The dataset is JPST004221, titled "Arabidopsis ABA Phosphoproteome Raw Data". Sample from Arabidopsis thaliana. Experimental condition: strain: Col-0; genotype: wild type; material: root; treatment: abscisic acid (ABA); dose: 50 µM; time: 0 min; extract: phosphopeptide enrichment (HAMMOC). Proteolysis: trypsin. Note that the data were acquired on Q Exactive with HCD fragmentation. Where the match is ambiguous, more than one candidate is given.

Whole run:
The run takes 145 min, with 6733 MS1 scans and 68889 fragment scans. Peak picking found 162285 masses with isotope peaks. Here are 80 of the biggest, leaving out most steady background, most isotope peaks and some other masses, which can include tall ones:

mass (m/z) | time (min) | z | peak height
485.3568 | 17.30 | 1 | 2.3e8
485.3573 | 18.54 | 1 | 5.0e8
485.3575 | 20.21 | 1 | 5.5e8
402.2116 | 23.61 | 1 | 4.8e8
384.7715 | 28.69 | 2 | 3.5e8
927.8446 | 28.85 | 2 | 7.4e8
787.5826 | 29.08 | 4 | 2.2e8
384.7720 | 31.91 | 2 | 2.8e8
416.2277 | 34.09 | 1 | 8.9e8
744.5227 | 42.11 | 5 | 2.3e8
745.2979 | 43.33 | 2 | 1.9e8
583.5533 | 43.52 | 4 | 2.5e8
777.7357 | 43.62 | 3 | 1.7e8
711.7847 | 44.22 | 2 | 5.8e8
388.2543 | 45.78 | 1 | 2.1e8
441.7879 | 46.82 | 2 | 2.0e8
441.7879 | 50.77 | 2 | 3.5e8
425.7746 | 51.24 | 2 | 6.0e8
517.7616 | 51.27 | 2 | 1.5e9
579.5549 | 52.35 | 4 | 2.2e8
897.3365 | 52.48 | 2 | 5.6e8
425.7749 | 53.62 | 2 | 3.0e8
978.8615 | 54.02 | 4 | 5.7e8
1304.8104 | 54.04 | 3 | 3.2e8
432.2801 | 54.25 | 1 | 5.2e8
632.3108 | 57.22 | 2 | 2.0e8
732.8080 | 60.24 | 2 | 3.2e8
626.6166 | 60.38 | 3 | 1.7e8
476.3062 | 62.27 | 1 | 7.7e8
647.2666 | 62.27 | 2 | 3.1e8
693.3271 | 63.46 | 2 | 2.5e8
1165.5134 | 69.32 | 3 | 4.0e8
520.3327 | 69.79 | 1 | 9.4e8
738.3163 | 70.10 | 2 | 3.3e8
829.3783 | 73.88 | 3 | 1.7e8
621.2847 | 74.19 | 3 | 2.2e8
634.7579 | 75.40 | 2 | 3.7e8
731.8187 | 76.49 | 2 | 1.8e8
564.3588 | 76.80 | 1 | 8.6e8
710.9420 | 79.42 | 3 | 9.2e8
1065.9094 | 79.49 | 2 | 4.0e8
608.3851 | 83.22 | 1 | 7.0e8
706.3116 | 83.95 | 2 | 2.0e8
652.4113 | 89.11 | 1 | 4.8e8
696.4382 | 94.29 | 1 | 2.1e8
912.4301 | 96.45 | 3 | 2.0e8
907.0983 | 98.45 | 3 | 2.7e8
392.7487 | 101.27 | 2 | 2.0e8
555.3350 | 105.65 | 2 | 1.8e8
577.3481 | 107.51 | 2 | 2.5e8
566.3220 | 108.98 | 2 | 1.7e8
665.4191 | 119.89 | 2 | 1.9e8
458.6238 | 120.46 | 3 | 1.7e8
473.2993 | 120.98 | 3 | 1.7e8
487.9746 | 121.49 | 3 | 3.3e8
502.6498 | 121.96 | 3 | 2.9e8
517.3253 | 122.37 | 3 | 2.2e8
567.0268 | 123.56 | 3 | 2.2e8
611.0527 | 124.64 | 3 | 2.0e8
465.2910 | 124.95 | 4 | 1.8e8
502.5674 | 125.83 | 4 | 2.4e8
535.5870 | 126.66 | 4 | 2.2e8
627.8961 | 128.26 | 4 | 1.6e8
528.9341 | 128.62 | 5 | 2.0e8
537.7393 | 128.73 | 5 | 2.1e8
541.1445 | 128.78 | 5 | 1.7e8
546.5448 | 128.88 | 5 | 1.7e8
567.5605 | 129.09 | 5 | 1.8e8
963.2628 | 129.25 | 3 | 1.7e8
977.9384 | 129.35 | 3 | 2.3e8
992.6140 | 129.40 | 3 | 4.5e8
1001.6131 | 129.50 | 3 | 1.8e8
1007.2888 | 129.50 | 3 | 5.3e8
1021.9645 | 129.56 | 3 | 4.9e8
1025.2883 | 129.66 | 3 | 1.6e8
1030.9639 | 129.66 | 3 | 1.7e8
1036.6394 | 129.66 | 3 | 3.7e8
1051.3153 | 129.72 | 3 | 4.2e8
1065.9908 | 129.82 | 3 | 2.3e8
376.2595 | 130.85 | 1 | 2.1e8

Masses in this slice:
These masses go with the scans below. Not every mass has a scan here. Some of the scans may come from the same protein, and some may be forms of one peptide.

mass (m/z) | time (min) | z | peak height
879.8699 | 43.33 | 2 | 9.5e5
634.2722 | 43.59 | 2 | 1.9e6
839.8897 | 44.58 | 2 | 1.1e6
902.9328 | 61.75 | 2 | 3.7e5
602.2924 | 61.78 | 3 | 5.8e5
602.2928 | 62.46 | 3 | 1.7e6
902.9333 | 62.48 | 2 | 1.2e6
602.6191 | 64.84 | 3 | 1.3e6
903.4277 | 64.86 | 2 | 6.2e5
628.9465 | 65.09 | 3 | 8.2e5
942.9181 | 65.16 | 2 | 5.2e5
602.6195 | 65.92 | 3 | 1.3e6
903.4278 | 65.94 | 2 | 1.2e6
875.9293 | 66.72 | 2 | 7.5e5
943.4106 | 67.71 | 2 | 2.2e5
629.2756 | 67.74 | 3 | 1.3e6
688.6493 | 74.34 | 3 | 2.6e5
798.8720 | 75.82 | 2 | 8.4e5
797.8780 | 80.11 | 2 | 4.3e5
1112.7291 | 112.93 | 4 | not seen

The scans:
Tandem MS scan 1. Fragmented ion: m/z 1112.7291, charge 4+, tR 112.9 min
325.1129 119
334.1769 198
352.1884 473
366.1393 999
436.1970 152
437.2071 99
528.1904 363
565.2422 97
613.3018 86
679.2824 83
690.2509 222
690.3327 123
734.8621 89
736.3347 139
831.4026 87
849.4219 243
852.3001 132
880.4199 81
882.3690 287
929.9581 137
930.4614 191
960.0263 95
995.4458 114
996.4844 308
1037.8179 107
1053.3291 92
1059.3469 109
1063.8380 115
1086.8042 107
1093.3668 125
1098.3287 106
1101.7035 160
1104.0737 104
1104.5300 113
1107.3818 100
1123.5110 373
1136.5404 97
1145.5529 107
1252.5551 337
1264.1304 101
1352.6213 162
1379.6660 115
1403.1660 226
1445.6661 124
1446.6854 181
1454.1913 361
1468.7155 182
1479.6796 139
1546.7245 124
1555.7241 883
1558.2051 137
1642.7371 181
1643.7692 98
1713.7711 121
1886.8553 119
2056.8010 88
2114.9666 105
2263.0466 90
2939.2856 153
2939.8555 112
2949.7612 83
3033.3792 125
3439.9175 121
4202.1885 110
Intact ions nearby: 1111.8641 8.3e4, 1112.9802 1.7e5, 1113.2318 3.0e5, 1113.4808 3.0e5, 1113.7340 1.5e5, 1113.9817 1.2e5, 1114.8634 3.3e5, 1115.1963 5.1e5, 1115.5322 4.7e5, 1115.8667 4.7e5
Fragment ions: none
Putative IDs: unknown

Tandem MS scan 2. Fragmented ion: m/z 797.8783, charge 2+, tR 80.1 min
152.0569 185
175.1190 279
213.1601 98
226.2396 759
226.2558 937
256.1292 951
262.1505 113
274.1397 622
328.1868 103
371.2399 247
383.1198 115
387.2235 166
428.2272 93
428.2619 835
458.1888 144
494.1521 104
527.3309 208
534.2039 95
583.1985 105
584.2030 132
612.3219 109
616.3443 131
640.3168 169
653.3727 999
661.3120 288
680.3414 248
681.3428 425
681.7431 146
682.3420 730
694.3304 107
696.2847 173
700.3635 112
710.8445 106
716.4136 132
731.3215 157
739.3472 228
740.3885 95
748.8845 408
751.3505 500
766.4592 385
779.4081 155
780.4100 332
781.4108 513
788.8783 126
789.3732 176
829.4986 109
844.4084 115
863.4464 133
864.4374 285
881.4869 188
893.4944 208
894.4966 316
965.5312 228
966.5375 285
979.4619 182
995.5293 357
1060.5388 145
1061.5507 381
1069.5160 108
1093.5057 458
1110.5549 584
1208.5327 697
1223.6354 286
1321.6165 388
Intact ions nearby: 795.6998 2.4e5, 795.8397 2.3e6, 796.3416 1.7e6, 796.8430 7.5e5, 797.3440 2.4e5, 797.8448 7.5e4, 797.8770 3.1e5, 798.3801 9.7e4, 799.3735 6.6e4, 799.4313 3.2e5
Fragment ions: 175.1190 is y1; 371.2399 is y3; 428.2619 is y4; 527.3309 is y5; 694.3304 is y6; 751.3505 is y7; 864.4374 is y8; 979.4619 is y9; 1093.5057 is y10; 1208.5327 is y11; 1321.6165 is y12; 661.3120 is y12^2+; 710.8445 is y13^2+; 274.1397 is b3; 387.2235 is b4; 731.3215 is b7; 844.4084 is b8; 653.3727 is y7-H3PO4; 766.4592 is y8-H3PO4; 881.4869 is y9-H3PO4; 995.5293 is y10-H3PO4; 1110.5549 is y11-H3PO4; 1223.6354 is y12-H3PO4; 612.3219 is y12-H3PO4^2+; 256.1292 is b3-H2O; 1069.5160 is b11-H3PO4; 748.8845 is parent-H3PO4^2+; 788.8783 is parent-H2O^2+; 213.1601 is internal VL; 328.1868 is internal VLD; 458.1888 is internal LDND; 789.3732 is parent-H2O^2+ isotope
Putative IDs:
* SSVLDNDIGS[Phospho]VGPVR - firm, 99%

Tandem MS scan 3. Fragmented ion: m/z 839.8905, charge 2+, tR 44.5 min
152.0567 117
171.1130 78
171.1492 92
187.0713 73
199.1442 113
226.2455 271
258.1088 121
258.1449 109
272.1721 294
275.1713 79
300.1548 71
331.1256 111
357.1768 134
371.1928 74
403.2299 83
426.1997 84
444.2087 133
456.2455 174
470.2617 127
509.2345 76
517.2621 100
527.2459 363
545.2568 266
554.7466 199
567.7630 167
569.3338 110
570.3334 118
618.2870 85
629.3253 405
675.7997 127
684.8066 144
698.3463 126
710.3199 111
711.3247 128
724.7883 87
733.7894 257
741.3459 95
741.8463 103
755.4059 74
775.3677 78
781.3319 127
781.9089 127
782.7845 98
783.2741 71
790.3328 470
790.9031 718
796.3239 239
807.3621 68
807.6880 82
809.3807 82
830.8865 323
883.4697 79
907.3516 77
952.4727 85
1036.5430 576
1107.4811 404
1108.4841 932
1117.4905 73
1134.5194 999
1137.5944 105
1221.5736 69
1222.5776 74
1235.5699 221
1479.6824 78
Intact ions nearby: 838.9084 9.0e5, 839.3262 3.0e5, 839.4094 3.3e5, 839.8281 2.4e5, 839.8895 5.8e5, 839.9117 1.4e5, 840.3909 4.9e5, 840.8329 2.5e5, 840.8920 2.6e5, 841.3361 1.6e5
Fragment ions: 275.1713 is y2; 403.2299 is y3; 629.3253 is y5; 796.3239 is y6; 1134.5194 is y9; 567.7630 is y9^2+; 1235.5699 is y10; 618.2870 is y10^2+; 711.3247 is y12^2+; 171.1130 is b2; 258.1449 is b3; 444.2087 is b5; 545.2568 is b6; 698.3463 is y6-H3PO4; 907.3516 is y7-NH3; 1036.5430 is y9-H3PO4; 1117.4905 is y9-NH3; 1137.5944 is y10-H3PO4; 426.1997 is b5-H2O; 527.2459 is b6-H2O; 952.4727 is b10-H3PO4; 517.2621 is a6; 790.9031 is parent-H3PO4^2+; 830.8865 is parent-H2O^2+; 187.0713 is internal GE; 258.1088 is internal EQ; 331.1256 is internal GSGE
Putative IDs:
* LGSGETPLQS[Phospho]PEQQK - firm, 99%

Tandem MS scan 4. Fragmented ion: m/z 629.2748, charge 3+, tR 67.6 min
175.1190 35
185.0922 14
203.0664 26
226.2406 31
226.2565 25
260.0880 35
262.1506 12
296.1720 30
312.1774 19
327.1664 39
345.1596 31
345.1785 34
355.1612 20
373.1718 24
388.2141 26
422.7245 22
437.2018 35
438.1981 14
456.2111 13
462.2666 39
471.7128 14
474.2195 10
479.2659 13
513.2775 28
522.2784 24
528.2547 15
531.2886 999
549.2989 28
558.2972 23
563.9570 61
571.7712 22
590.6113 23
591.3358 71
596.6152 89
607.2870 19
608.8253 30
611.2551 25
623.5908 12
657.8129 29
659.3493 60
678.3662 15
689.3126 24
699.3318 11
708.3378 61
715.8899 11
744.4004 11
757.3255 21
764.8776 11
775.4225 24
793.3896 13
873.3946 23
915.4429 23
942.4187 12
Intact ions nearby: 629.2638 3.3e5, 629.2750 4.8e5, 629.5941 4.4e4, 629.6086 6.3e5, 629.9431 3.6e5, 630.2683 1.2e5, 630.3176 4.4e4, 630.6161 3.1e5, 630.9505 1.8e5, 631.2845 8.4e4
Fragment ions: 175.1190 is y1; 312.1774 is y2; 689.3126 is y5; 345.1596 is y5^2+; 873.3946 is y7; 437.2018 is y7^2+; 757.3255 is y13^2+; 203.0664 is b2; 260.0880 is b3; 373.1718 is b4; 474.2195 is b5; 591.3358 is y5-H3PO4; 296.1720 is y5-H3PO4^2+; 678.3662 is y6-H3PO4; 775.4225 is y7-H3PO4; 388.2141 is y7-H3PO4^2+; 942.4187 is y8-H2O; 471.7128 is y8-H2O^2+; 528.2547 is y9-H2O^2+; 571.7712 is y10-H3PO4^2+; 607.2870 is y11-H3PO4^2+; 657.8129 is y12-H3PO4^2+; 708.3378 is y13-H3PO4^2+; 764.8776 is y14-H3PO4^2+; 793.3896 is y15-H3PO4^2+; 355.1612 is b4-H2O; 456.2111 is b5-H2O; 915.4429 is b10-H3PO4; 345.1785 is a4; 596.6152 is parent-H3PO4^3+
Putative IDs:
* SN[Deamidated]GLTTAS[Phospho]LSPSPS[Phospho]LHR - good, 90%

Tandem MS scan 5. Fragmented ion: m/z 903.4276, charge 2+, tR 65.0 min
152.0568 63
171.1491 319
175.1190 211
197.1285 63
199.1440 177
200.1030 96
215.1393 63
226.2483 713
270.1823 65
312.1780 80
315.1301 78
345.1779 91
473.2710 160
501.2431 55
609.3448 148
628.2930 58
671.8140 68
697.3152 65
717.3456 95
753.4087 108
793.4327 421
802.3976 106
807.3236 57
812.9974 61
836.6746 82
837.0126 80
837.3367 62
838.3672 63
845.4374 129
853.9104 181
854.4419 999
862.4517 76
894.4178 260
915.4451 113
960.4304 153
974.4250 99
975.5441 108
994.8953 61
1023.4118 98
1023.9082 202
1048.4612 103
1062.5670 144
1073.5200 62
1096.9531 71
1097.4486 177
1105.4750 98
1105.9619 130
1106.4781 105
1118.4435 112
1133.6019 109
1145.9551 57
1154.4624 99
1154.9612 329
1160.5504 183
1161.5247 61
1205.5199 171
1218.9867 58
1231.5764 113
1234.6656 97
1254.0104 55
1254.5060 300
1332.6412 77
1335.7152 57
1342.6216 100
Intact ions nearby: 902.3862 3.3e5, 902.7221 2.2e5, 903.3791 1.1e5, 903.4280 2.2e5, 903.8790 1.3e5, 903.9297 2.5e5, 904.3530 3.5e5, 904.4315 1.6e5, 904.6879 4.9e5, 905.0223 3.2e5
Compared with scan 4, this peptide measures about 79.96 Da lighter. Recurring here: that scan's y1 and y2. Moved by the same mass, divided by the ion's charge: scan 4's y5 to 609.3448, y7 to 793.4327, y13^2+ to 717.3456.
Fragment ions: 175.1190 is y1; 312.1780 is y2; 609.3448 is y5; 793.4327 is y7; 960.4304 is y8; 1073.5200 is y9; 1160.5504 is y10; 1231.5764 is y11; 1332.6412 is y12; 717.3456 is y13^2+; 802.3976 is y15^2+; 862.4517 is y8-H3PO4; 975.5441 is y9-H3PO4; 1062.5670 is y10-H3PO4; 1133.6019 is y11-H3PO4; 1234.6656 is y12-H3PO4; 1335.7152 is y13-H3PO4; 753.4087 is y15-H3PO4^2+; 628.2930 is b7-H2O; 915.4451 is b10-H3PO4; 854.4419 is parent-H3PO4^2+; 894.4178 is parent-H2O^2+; 197.1285 is internal LT-H2O; 215.1393 is internal LT
Putative IDs:
* SN[Deamidated]GLTTASLS[Phospho]PSPSLHR - good, 90%

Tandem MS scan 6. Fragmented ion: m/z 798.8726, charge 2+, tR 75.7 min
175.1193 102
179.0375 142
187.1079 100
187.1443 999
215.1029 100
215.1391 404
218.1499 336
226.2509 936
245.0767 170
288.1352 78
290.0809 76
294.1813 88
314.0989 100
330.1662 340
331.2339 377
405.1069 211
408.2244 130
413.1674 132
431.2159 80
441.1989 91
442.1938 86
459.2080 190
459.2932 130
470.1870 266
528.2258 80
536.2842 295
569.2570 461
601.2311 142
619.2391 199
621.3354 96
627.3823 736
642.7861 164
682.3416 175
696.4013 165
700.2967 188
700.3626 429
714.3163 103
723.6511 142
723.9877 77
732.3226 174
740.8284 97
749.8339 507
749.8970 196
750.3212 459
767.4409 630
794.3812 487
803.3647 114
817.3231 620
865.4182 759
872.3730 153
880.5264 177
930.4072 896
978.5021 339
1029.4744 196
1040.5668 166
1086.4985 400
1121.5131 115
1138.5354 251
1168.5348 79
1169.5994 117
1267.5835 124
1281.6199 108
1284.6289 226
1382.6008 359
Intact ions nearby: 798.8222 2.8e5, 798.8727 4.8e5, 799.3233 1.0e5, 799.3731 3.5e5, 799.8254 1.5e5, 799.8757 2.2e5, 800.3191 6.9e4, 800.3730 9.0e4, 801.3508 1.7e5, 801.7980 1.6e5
Fragment ions: 218.1499 is y2; 331.2339 is y3; 459.2932 is y4; 627.3823 is y6; 794.3812 is y7; 865.4182 is y8; 978.5021 is y9; 1138.5354 is y10; 1267.5835 is y11; 1382.6008 is y12; 215.1391 is b2; 330.1662 is b3; 459.2080 is b4; 619.2391 is b5; 732.3226 is b6; 803.3647 is b7; 696.4013 is y7-H3PO4; 767.4409 is y8-H3PO4; 880.5264 is y9-H3PO4; 1121.5131 is y10-NH3; 1169.5994 is y11-H3PO4; 1284.6289 is y12-H3PO4; 441.1989 is b4-H2O; 601.2311 is b5-H2O; 714.3163 is b6-H2O; 1168.5348 is b11-H3PO4; 1281.6199 is b12-H3PO4; 187.1443 is a2; 431.2159 is a4; 245.0767 is internal DE; 290.0809 is internal EC[Carbamidomethyl]; 405.1069 is internal DEC[Carbamidomethyl]
Putative IDs:
* TLDEC[Carbamidomethyl]IAS[Phospho]PAQLAK - firm, 99%

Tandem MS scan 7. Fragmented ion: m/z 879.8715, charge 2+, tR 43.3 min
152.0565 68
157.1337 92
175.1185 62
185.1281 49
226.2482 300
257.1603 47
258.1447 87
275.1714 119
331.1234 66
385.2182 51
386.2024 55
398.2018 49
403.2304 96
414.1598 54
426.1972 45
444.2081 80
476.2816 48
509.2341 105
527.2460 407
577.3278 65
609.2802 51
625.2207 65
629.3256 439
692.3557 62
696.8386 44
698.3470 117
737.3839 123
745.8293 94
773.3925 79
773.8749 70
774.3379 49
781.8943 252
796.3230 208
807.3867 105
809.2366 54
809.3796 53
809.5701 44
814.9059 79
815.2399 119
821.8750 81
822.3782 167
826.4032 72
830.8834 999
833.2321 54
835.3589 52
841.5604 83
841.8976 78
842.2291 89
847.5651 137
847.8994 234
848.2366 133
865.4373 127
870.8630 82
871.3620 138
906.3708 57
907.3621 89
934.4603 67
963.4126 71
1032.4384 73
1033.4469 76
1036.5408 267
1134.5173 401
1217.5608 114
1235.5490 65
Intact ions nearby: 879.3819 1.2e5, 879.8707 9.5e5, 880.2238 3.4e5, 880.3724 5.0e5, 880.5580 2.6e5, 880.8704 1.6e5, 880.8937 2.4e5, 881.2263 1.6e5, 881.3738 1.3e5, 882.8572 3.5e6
Compared with scan 3, this peptide measures about 79.96 Da heavier. Shared peaks include scan 3's b3, b5, y2, y3, y5, y6 and y9. Shifted by that mass: scan 3's b6 to 625.2207.
Fragment ions: 275.1714 is y2; 403.2304 is y3; 629.3256 is y5; 796.3230 is y6; 1134.5173 is y9; 258.1447 is b3; 444.2081 is b5; 625.2207 is b6; 835.3589 is b8; 963.4126 is b9; 257.1603 is y2-H2O; 385.2182 is y3-H2O; 386.2024 is y3-NH3; 698.3470 is y6-H3PO4; 826.4032 is y7-H3PO4; 906.3708 is y7-H2O; 907.3621 is y7-NH3; 1036.5408 is y9-H3PO4; 1217.5608 is y10-H3PO4; 609.2802 is y10-H3PO4^2+; 745.8293 is y13-H3PO4^2+; 774.3379 is y14-H3PO4^2+; 426.1972 is b5-H2O; 527.2460 is b6-H3PO4; 737.3839 is b8-H3PO4; 865.4373 is b9-H3PO4; 1032.4384 is b10-H3PO4; 830.8834 is parent-H3PO4^2+; 870.8630 is parent-H2O^2+; 871.3620 is parent-NH3^2+; 331.1234 is internal GSGE; 1033.4469 is b10-H3PO4 isotope
Putative IDs:
* LGSGET[Phospho]PLQS[Phospho]PEQQK - good, 95%

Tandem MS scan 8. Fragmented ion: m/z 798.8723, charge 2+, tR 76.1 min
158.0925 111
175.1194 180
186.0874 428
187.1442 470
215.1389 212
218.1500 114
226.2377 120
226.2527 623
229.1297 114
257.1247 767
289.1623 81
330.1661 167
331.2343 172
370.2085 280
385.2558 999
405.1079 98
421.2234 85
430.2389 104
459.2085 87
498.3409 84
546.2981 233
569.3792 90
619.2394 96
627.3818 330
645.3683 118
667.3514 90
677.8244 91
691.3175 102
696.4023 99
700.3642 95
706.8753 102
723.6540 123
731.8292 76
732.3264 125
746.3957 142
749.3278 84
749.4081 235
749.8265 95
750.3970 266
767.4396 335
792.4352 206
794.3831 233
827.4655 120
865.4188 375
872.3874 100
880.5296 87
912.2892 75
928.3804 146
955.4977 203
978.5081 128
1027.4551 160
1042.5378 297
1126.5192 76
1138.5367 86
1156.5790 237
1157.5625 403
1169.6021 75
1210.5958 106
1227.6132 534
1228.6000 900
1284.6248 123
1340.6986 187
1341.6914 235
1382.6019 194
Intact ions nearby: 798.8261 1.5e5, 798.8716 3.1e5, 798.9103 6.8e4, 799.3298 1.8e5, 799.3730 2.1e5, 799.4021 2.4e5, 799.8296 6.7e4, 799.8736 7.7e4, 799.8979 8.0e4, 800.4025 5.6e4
The same precursor as scan 6 and at about the same time. The peaks in common include scan 6's y2, y3, y6, y7, y8, y9, y10 and y12.
Fragment ions: 218.1500 is y2; 331.2343 is y3; 627.3818 is y6; 794.3831 is y7; 865.4188 is y8; 978.5081 is y9; 1138.5367 is y10; 1382.6019 is y12; 215.1389 is b2; 330.1661 is b3; 459.2085 is b4; 619.2394 is b5; 732.3264 is b6; 696.4023 is y7-H3PO4; 767.4396 is y8-H3PO4; 880.5296 is y9-H3PO4; 1169.6021 is y11-H3PO4; 1284.6248 is y12-H3PO4; 872.3874 is b8-H3PO4; 187.1442 is a2; 405.1079 is internal DEC[Carbamidomethyl]
Putative IDs:
* TLDEC[Carbamidomethyl]IAS[Phospho]PAQLAK - firm, 99%

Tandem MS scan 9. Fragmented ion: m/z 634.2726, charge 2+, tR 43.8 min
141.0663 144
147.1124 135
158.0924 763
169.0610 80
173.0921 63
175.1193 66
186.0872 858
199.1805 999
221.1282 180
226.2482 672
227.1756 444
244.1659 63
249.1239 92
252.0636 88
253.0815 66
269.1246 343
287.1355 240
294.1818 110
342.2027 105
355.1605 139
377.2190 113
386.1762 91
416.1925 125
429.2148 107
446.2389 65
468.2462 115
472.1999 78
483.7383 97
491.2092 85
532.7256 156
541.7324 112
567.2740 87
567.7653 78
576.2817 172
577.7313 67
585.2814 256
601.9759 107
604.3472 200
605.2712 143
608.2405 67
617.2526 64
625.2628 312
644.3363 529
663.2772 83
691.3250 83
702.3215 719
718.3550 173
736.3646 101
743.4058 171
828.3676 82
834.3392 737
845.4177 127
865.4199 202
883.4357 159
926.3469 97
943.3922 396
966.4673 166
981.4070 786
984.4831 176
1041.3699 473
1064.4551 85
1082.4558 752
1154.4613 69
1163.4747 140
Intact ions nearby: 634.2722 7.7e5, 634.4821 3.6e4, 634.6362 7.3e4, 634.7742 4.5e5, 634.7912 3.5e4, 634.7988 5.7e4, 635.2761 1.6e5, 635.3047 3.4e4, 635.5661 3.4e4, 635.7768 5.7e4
Fragment ions: 147.1124 is y1; 294.1818 is y2; 663.2772 is y5; 834.3392 is y7; 981.4070 is y8; 491.2092 is y8^2+; 1082.4558 is y9; 541.7324 is y9^2+; 186.0872 is b2; 287.1355 is b3; 605.2712 is b6; 377.2190 is y3-H3PO4; 736.3646 is y7-H3PO4; 883.4357 is y8-H3PO4; 984.4831 is y9-H3PO4; 1064.4551 is y9-H2O; 532.7256 is y9-H2O^2+; 169.0610 is b2-NH3; 269.1246 is b3-H2O; 416.1925 is b4-H2O; 158.0924 is a2; 585.2814 is parent-H3PO4^2+; 625.2628 is parent-H2O^2+; 173.0921 is internal AT; 221.1282 is internal TF-CO; 249.1239 is internal TF
Putative IDs:
* NATFGNTST[Phospho]FK - fair, 65%
* NATFGNTS[Phospho]TFK - speculative, 20%
* NATFGNT[Phospho]STFK - speculative, 10%

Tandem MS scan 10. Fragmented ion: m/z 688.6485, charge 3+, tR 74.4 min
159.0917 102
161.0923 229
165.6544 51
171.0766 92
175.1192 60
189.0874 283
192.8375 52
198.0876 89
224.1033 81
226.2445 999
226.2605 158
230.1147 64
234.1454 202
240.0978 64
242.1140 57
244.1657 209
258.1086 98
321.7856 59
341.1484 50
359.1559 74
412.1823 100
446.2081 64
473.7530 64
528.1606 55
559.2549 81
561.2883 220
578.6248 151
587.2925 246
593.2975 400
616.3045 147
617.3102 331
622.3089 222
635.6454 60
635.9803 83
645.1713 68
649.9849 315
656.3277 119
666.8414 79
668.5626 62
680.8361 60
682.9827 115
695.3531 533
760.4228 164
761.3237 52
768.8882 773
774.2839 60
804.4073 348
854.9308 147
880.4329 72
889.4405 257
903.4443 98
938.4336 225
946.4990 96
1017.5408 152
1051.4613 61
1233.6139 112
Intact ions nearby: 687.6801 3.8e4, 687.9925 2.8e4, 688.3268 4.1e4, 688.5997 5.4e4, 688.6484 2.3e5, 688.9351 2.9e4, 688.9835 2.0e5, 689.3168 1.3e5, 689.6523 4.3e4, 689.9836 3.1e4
Fragment ions: 234.1454 is y2; 561.2883 is y5; 760.4228 is y7; 946.4990 is y8; 473.7530 is y8^2+; 1017.5408 is y9; 1233.6139 is y11; 617.3102 is y11^2+; 666.8414 is y12^2+; 695.3531 is y13^2+; 768.8882 is y14^2+; 804.4073 is y15^2+; 854.9308 is y16^2+; 938.4336 is y17^2+; 189.0874 is b2; 889.4405 is y17-H3PO4^2+; 171.0766 is b2-H2O; 258.1086 is b3-H3PO4; 359.1559 is b4-H3PO4; 161.0923 is a2; 159.0917 is immonium W
Putative IDs:
* TSS[Phospho]TAFGVSEAWAKPTESK - good, 95%

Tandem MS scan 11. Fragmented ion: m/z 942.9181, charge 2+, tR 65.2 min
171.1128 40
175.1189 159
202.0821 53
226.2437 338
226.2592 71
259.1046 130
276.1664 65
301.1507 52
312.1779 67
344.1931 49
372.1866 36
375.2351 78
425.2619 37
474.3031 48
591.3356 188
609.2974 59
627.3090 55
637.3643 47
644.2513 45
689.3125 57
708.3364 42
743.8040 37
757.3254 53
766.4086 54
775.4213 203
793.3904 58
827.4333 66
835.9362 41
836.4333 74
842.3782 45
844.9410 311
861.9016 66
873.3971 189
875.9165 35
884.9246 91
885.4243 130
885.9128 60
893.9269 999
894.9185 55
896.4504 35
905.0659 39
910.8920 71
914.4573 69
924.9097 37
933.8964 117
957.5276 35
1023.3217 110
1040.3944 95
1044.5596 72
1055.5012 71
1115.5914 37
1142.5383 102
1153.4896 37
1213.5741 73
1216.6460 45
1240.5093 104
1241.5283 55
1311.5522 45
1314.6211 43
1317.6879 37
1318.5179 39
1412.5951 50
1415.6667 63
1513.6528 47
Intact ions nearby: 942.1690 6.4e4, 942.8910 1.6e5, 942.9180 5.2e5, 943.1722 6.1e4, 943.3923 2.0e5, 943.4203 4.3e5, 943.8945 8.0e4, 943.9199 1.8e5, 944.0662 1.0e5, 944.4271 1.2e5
Against scan 4, this peptide measures about 0.98 Da lighter. Shared peaks include that scan's y1, y2, y5, y7 and y13^2+. Moved by the same mass: scan 4's b2 to 202.0821, b3 to 259.1046, b4 to 372.1866.
Fragment ions: 175.1189 is y1; 312.1779 is y2; 425.2619 is y3; 689.3125 is y5; 873.3971 is y7; 1040.3944 is y8; 1153.4896 is y9; 1240.5093 is y10; 1311.5522 is y11; 1412.5951 is y12; 1513.6528 is y13; 757.3254 is y13^2+; 842.3782 is y15^2+; 202.0821 is b2; 259.1046 is b3; 372.1866 is b4; 591.3356 is y5-H3PO4; 775.4213 is y7-H3PO4; 1055.5012 is y9-H3PO4; 1142.5383 is y10-H3PO4; 1213.5741 is y11-H3PO4; 1314.6211 is y12-H3PO4; 1415.6667 is y13-H3PO4; 708.3364 is y13-H3PO4^2+; 793.3904 is y15-H3PO4^2+; 627.3090 is b7-H2O; 827.4333 is b9-H2O; 914.4573 is b10-H3PO4; 344.1931 is a4; 893.9269 is parent-H3PO4^2+; 171.1128 is internal GL
Putative IDs:
* SNGLTTASLS[Phospho]PSPS[Phospho]LHR - firm, 98%

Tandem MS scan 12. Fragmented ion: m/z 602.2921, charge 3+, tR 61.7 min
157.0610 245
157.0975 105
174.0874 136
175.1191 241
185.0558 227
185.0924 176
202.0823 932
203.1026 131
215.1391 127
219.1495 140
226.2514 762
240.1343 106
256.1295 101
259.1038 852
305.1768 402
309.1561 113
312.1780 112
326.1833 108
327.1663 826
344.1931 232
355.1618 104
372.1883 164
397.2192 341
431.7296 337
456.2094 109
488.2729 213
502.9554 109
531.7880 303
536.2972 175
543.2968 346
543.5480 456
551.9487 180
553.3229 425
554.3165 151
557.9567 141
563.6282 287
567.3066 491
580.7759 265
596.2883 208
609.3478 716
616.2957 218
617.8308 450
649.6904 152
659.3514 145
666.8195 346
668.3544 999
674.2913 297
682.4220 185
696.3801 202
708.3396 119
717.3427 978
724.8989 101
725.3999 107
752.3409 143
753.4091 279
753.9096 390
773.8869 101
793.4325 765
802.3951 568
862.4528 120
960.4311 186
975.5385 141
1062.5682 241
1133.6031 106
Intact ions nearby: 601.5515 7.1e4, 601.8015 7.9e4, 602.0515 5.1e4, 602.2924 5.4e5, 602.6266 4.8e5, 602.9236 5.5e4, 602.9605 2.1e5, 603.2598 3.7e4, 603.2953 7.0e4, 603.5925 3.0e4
Against scan 11, the neutral mass is about 79.97 Da lighter. Shared peaks include that scan's b2, b3, b4, y1 and y2. Moved by the same mass, divided by the ion's charge: that scan's y5 to 609.3478, y7 to 793.4325, y8 to 960.4311, y13^2+ to 717.3427, y15^2+ to 802.3951.
Fragment ions: 175.1191 is y1; 312.1780 is y2; 609.3478 is y5; 305.1768 is y5^2+; 696.3801 is y6; 793.4325 is y7; 397.2192 is y7^2+; 960.4311 is y8; 580.7759 is y10^2+; 616.2957 is y11^2+; 666.8195 is y12^2+; 717.3427 is y13^2+; 773.8869 is y14^2+; 802.3951 is y15^2+; 202.0823 is b2; 259.1038 is b3; 372.1883 is b4; 862.4528 is y8-H3PO4; 431.7296 is y8-H3PO4^2+; 975.5385 is y9-H3PO4; 488.2729 is y9-H3PO4^2+; 1062.5682 is y10-H3PO4; 531.7880 is y10-H3PO4^2+; 1133.6031 is y11-H3PO4; 567.3066 is y11-H3PO4^2+; 617.8308 is y12-H3PO4^2+; 668.3544 is y13-H3PO4^2+; 708.3396 is y13-H2O^2+; 724.8989 is y14-H3PO4^2+; 753.4091 is y15-H3PO4^2+; 185.0558 is b2-NH3; 355.1618 is b4-NH3; 456.2094 is b5-NH3; 174.0874 is a2; 344.1931 is a4; 596.2883 is parent-H2O^3+; 157.0975 is internal PS-CO; 185.0924 is internal PS; 203.1026 is internal TT; 215.1391 is internal LT; 725.3999 is y14-H3PO4^2+ isotope; 753.9096 is y15-H3PO4^2+ isotope
Putative IDs:
* SNGLTTASLS[Phospho]PSPSLHR - firm, 99%

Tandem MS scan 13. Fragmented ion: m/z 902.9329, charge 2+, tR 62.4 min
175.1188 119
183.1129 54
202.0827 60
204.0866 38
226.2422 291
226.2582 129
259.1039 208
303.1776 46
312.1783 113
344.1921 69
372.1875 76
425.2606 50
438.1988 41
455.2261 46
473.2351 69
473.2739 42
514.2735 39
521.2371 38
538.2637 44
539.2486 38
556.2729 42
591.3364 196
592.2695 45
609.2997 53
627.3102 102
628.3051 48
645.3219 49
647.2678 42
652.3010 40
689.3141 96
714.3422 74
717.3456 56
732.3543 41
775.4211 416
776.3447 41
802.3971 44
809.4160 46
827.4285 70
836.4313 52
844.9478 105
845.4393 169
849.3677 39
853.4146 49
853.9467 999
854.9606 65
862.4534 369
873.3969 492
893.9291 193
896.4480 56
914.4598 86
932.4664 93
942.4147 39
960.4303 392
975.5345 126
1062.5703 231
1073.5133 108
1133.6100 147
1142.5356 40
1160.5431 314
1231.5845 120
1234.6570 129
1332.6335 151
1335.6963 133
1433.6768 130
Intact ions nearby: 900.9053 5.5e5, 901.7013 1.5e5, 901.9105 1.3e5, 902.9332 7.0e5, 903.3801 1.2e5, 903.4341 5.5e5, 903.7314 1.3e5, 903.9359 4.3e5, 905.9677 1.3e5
Same neutral mass as scan 12, at another charge. A modification may sit on another residue here, which would move the fragments between the two sites. Shared peaks include scan 12's b2, b3, b4, y1, y2, y8, y13^2+ and y15^2+.
Fragment ions: 175.1188 is y1; 312.1783 is y2; 425.2606 is y3; 689.3141 is y5; 776.3447 is y6; 873.3969 is y7; 960.4303 is y8; 1073.5133 is y9; 1160.5431 is y10; 1231.5845 is y11; 1332.6335 is y12; 1433.6768 is y13; 717.3456 is y13^2+; 802.3971 is y15^2+; 202.0827 is b2; 259.1039 is b3; 372.1875 is b4; 473.2351 is b5; 645.3219 is b7; 732.3543 is b8; 845.4393 is b9; 932.4664 is b10; 591.3364 is y5-H3PO4; 775.4211 is y7-H3PO4; 862.4534 is y8-H3PO4; 942.4147 is y8-H2O; 975.5345 is y9-H3PO4; 1062.5703 is y10-H3PO4; 1142.5356 is y10-H2O; 1133.6100 is y11-H3PO4; 1234.6570 is y12-H3PO4; 1335.6963 is y13-H3PO4; 455.2261 is b5-H2O; 556.2729 is b6-H2O; 627.3102 is b7-H2O; 714.3422 is b8-H2O; 827.4285 is b9-H2O; 914.4598 is b10-H2O; 344.1921 is a4; 853.9467 is parent-H3PO4^2+; 893.9291 is parent-H2O^2+
Putative IDs:
* SNGLTTASLSPSPS[Phospho]LHR - firm, 98%

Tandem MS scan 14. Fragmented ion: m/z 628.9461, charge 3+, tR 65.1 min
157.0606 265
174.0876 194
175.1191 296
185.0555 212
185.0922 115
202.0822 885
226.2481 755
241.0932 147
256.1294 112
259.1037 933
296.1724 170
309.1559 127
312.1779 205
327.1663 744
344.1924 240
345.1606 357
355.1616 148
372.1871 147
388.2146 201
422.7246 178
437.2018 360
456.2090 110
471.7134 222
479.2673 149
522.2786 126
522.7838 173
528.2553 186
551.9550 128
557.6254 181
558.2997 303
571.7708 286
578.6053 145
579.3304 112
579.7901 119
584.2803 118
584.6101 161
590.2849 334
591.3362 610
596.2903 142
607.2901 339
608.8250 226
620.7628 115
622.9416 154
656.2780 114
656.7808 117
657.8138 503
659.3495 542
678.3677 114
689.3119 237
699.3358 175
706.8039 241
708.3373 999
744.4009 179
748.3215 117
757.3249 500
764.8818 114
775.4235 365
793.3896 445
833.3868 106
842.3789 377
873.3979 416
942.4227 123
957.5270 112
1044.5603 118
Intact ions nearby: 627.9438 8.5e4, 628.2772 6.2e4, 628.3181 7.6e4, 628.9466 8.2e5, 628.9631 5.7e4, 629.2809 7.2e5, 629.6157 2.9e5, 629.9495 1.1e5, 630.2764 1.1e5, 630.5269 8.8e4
Same neutral mass as scan 11, at another charge and at about the same time. Recurring here: scan 11's b3, b4, y1, y2, y5, y7, y13^2+ and y15^2+.
Fragment ions: 175.1191 is y1; 312.1779 is y2; 689.3119 is y5; 345.1606 is y5^2+; 873.3979 is y7; 437.2018 is y7^2+; 620.7628 is y10^2+; 656.2780 is y11^2+; 706.8039 is y12^2+; 757.3249 is y13^2+; 842.3789 is y15^2+; 202.0822 is b2; 259.1037 is b3; 372.1871 is b4; 591.3362 is y5-H3PO4; 296.1724 is y5-H3PO4^2+; 678.3677 is y6-H3PO4; 775.4235 is y7-H3PO4; 388.2146 is y7-H3PO4^2+; 942.4227 is y8-H3PO4; 471.7134 is y8-H3PO4^2+; 528.2553 is y9-H3PO4^2+; 571.7708 is y10-H3PO4^2+; 607.2901 is y11-H3PO4^2+; 657.8138 is y12-H3PO4^2+; 708.3373 is y13-H3PO4^2+; 748.3215 is y13-H2O^2+; 764.8818 is y14-H3PO4^2+; 793.3896 is y15-H3PO4^2+; 185.0555 is b2-NH3; 241.0932 is b3-H2O; 355.1616 is b4-NH3; 456.2090 is b5-NH3; 174.0876 is a2; 344.1924 is a4; 596.2903 is parent-H3PO4^3+; 622.9416 is parent-H2O^3+; 185.0922 is internal PS; 656.7808 is y11^2+ isotope
Putative IDs:
* SNGLTTASLS[Phospho]PSPS[Phospho]LHR - firm, 99%

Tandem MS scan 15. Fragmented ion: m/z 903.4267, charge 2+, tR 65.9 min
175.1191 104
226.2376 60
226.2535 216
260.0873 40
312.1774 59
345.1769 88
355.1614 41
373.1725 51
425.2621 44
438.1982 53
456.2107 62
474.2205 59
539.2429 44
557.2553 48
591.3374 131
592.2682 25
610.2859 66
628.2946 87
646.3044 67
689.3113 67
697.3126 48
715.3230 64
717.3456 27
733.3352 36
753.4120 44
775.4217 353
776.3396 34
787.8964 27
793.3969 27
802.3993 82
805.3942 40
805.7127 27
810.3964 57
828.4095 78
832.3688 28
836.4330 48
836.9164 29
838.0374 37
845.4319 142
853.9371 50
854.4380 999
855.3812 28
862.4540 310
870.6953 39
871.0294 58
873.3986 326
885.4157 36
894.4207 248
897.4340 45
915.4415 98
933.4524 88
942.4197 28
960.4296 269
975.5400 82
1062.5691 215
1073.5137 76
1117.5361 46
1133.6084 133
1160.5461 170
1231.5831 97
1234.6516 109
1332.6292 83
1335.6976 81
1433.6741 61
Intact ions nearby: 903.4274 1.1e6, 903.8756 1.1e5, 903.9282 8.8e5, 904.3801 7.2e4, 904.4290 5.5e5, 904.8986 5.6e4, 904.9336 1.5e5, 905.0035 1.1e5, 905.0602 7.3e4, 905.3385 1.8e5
The same precursor as scan 5. A modification may sit on another residue here, which would move the fragments between the two sites. Shared peaks include scan 5's y2, y8, y9, y10, y11, y12, y13^2+ and y15^2+.
Fragment ions: 175.1191 is y1; 312.1774 is y2; 425.2621 is y3; 689.3113 is y5; 776.3396 is y6; 873.3986 is y7; 960.4296 is y8; 1073.5137 is y9; 1160.5461 is y10; 1231.5831 is y11; 1332.6292 is y12; 1433.6741 is y13; 717.3456 is y13^2+; 802.3993 is y15^2+; 260.0873 is b3; 373.1725 is b4; 474.2205 is b5; 646.3044 is b7; 733.3352 is b8; 933.4524 is b10; 1117.5361 is b12; 591.3374 is y5-H3PO4; 775.4217 is y7-H3PO4; 855.3812 is y7-H2O; 862.4540 is y8-H3PO4; 942.4197 is y8-H2O; 975.5400 is y9-H3PO4; 1062.5691 is y10-H3PO4; 1133.6084 is y11-H3PO4; 1234.6516 is y12-H3PO4; 1335.6976 is y13-H3PO4; 753.4120 is y15-H3PO4^2+; 793.3969 is y15-H2O^2+; 355.1614 is b4-H2O; 456.2107 is b5-H2O; 557.2553 is b6-H2O; 628.2946 is b7-H2O; 715.3230 is b8-H2O; 828.4095 is b9-H2O; 915.4415 is b10-H2O; 345.1769 is a4; 854.4380 is parent-H3PO4^2+; 894.4207 is parent-H2O^2+
Putative IDs:
* SN[Deamidated]GLTTASLSPSPS[Phospho]LHR - good, 90%

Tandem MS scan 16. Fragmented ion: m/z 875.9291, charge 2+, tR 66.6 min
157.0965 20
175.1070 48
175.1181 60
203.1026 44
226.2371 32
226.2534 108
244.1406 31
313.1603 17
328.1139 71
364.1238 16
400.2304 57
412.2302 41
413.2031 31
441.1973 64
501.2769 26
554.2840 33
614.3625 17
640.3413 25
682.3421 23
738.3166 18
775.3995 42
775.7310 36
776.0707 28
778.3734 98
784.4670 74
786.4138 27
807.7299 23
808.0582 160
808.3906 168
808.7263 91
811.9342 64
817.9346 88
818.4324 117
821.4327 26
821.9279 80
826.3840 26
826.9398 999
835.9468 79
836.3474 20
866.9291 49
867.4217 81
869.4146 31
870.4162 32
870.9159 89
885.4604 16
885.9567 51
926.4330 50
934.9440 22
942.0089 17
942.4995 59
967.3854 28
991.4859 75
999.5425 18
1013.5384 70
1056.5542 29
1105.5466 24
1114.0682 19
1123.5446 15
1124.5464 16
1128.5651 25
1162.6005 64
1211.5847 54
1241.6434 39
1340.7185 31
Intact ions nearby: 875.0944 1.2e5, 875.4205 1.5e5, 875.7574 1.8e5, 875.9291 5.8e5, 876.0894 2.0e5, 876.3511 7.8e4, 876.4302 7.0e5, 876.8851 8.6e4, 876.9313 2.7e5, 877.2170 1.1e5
Fragment ions: 175.1181 is y1; 614.3625 is y6; 784.4670 is y8; 1013.5384 is y10; 1128.5651 is y11; 1241.6434 is y12; 1340.7185 is y13; 244.1406 is b2; 738.3166 is b6; 967.3854 is b8; 313.1603 is b3-H3PO4; 412.2302 is b4-H3PO4; 640.3413 is b6-H3PO4; 869.4146 is b8-H3PO4; 826.9398 is parent-H3PO4^2+; 866.9291 is parent-H2O^2+; 867.4217 is parent-NH3^2+; 157.0965 is internal VG; 870.4162 is b8-H3PO4 isotope
Putative IDs:
* RSS[Phospho]VLDNDIGSVGPVR - good, 90%
* RS[Phospho]SVLDNDIGSVGPVR - speculative, 10%

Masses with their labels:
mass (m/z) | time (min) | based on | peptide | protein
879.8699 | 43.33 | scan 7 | LGSGET[Phospho]PLQS[Phospho]PEQQK | NUP1
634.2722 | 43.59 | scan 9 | NATFGNTST[Phospho]FK (site uncertain) | NUP1
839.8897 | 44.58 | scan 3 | LGSGETPLQS[Phospho]PEQQK | NUP1
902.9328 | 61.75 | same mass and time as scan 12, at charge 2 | SNGLTTASLS[Phospho]PSPSLHR | Uncharacterized protein (A0A178VVV6)
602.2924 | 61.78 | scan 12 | SNGLTTASLS[Phospho]PSPSLHR | Uncharacterized protein (A0A178VVV6)
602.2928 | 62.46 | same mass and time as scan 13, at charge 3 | SNGLTTASLSPSPS[Phospho]LHR | Uncharacterized protein (A0A178VVV6)
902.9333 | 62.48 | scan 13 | SNGLTTASLSPSPS[Phospho]LHR | Uncharacterized protein (A0A178VVV6)
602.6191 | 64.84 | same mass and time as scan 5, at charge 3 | SN[Deamidated]GLTTASLS[Phospho]PSPSLHR | Uncharacterized protein (A0A178VVV6)
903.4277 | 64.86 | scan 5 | SN[Deamidated]GLTTASLS[Phospho]PSPSLHR | Uncharacterized protein (A0A178VVV6)
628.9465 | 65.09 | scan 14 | SNGLTTASLS[Phospho]PSPS[Phospho]LHR | Uncharacterized protein (A0A178VVV6)
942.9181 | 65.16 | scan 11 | SNGLTTASLS[Phospho]PSPS[Phospho]LHR | Uncharacterized protein (A0A178VVV6)
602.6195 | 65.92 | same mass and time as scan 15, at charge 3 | SN[Deamidated]GLTTASLSPSPS[Phospho]LHR | Uncharacterized protein (A0A178VVV6)
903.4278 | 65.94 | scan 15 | SN[Deamidated]GLTTASLSPSPS[Phospho]LHR | Uncharacterized protein (A0A178VVV6)
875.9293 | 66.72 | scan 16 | RSS[Phospho]VLDNDIGSVGPVR (site uncertain) | NUP1
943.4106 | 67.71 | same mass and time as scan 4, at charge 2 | SN[Deamidated]GLTTAS[Phospho]LSPSPS[Phospho]LHR | Uncharacterized protein (A0A178VVV6)
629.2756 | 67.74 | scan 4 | SN[Deamidated]GLTTAS[Phospho]LSPSPS[Phospho]LHR | Uncharacterized protein (A0A178VVV6)
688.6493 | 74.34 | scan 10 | TSS[Phospho]TAFGVSEAWAKPTESK | NUP1
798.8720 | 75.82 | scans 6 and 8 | TLDEC[Carbamidomethyl]IAS[Phospho]PAQLAK | NUP1
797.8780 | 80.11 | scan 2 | SSVLDNDIGS[Phospho]VGPVR | NUP1
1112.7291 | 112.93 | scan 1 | not assigned | -

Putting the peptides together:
- Scans 2, 3, 6, 7, 8, 9, 10 and 16: 6 peptides of Nuclear pore complex protein NUP1 (NUP1, Q9CAF4). These scans cover residues 86-100, 222-235, 350-365, 706-724 and 858-868 of its 1309 residues.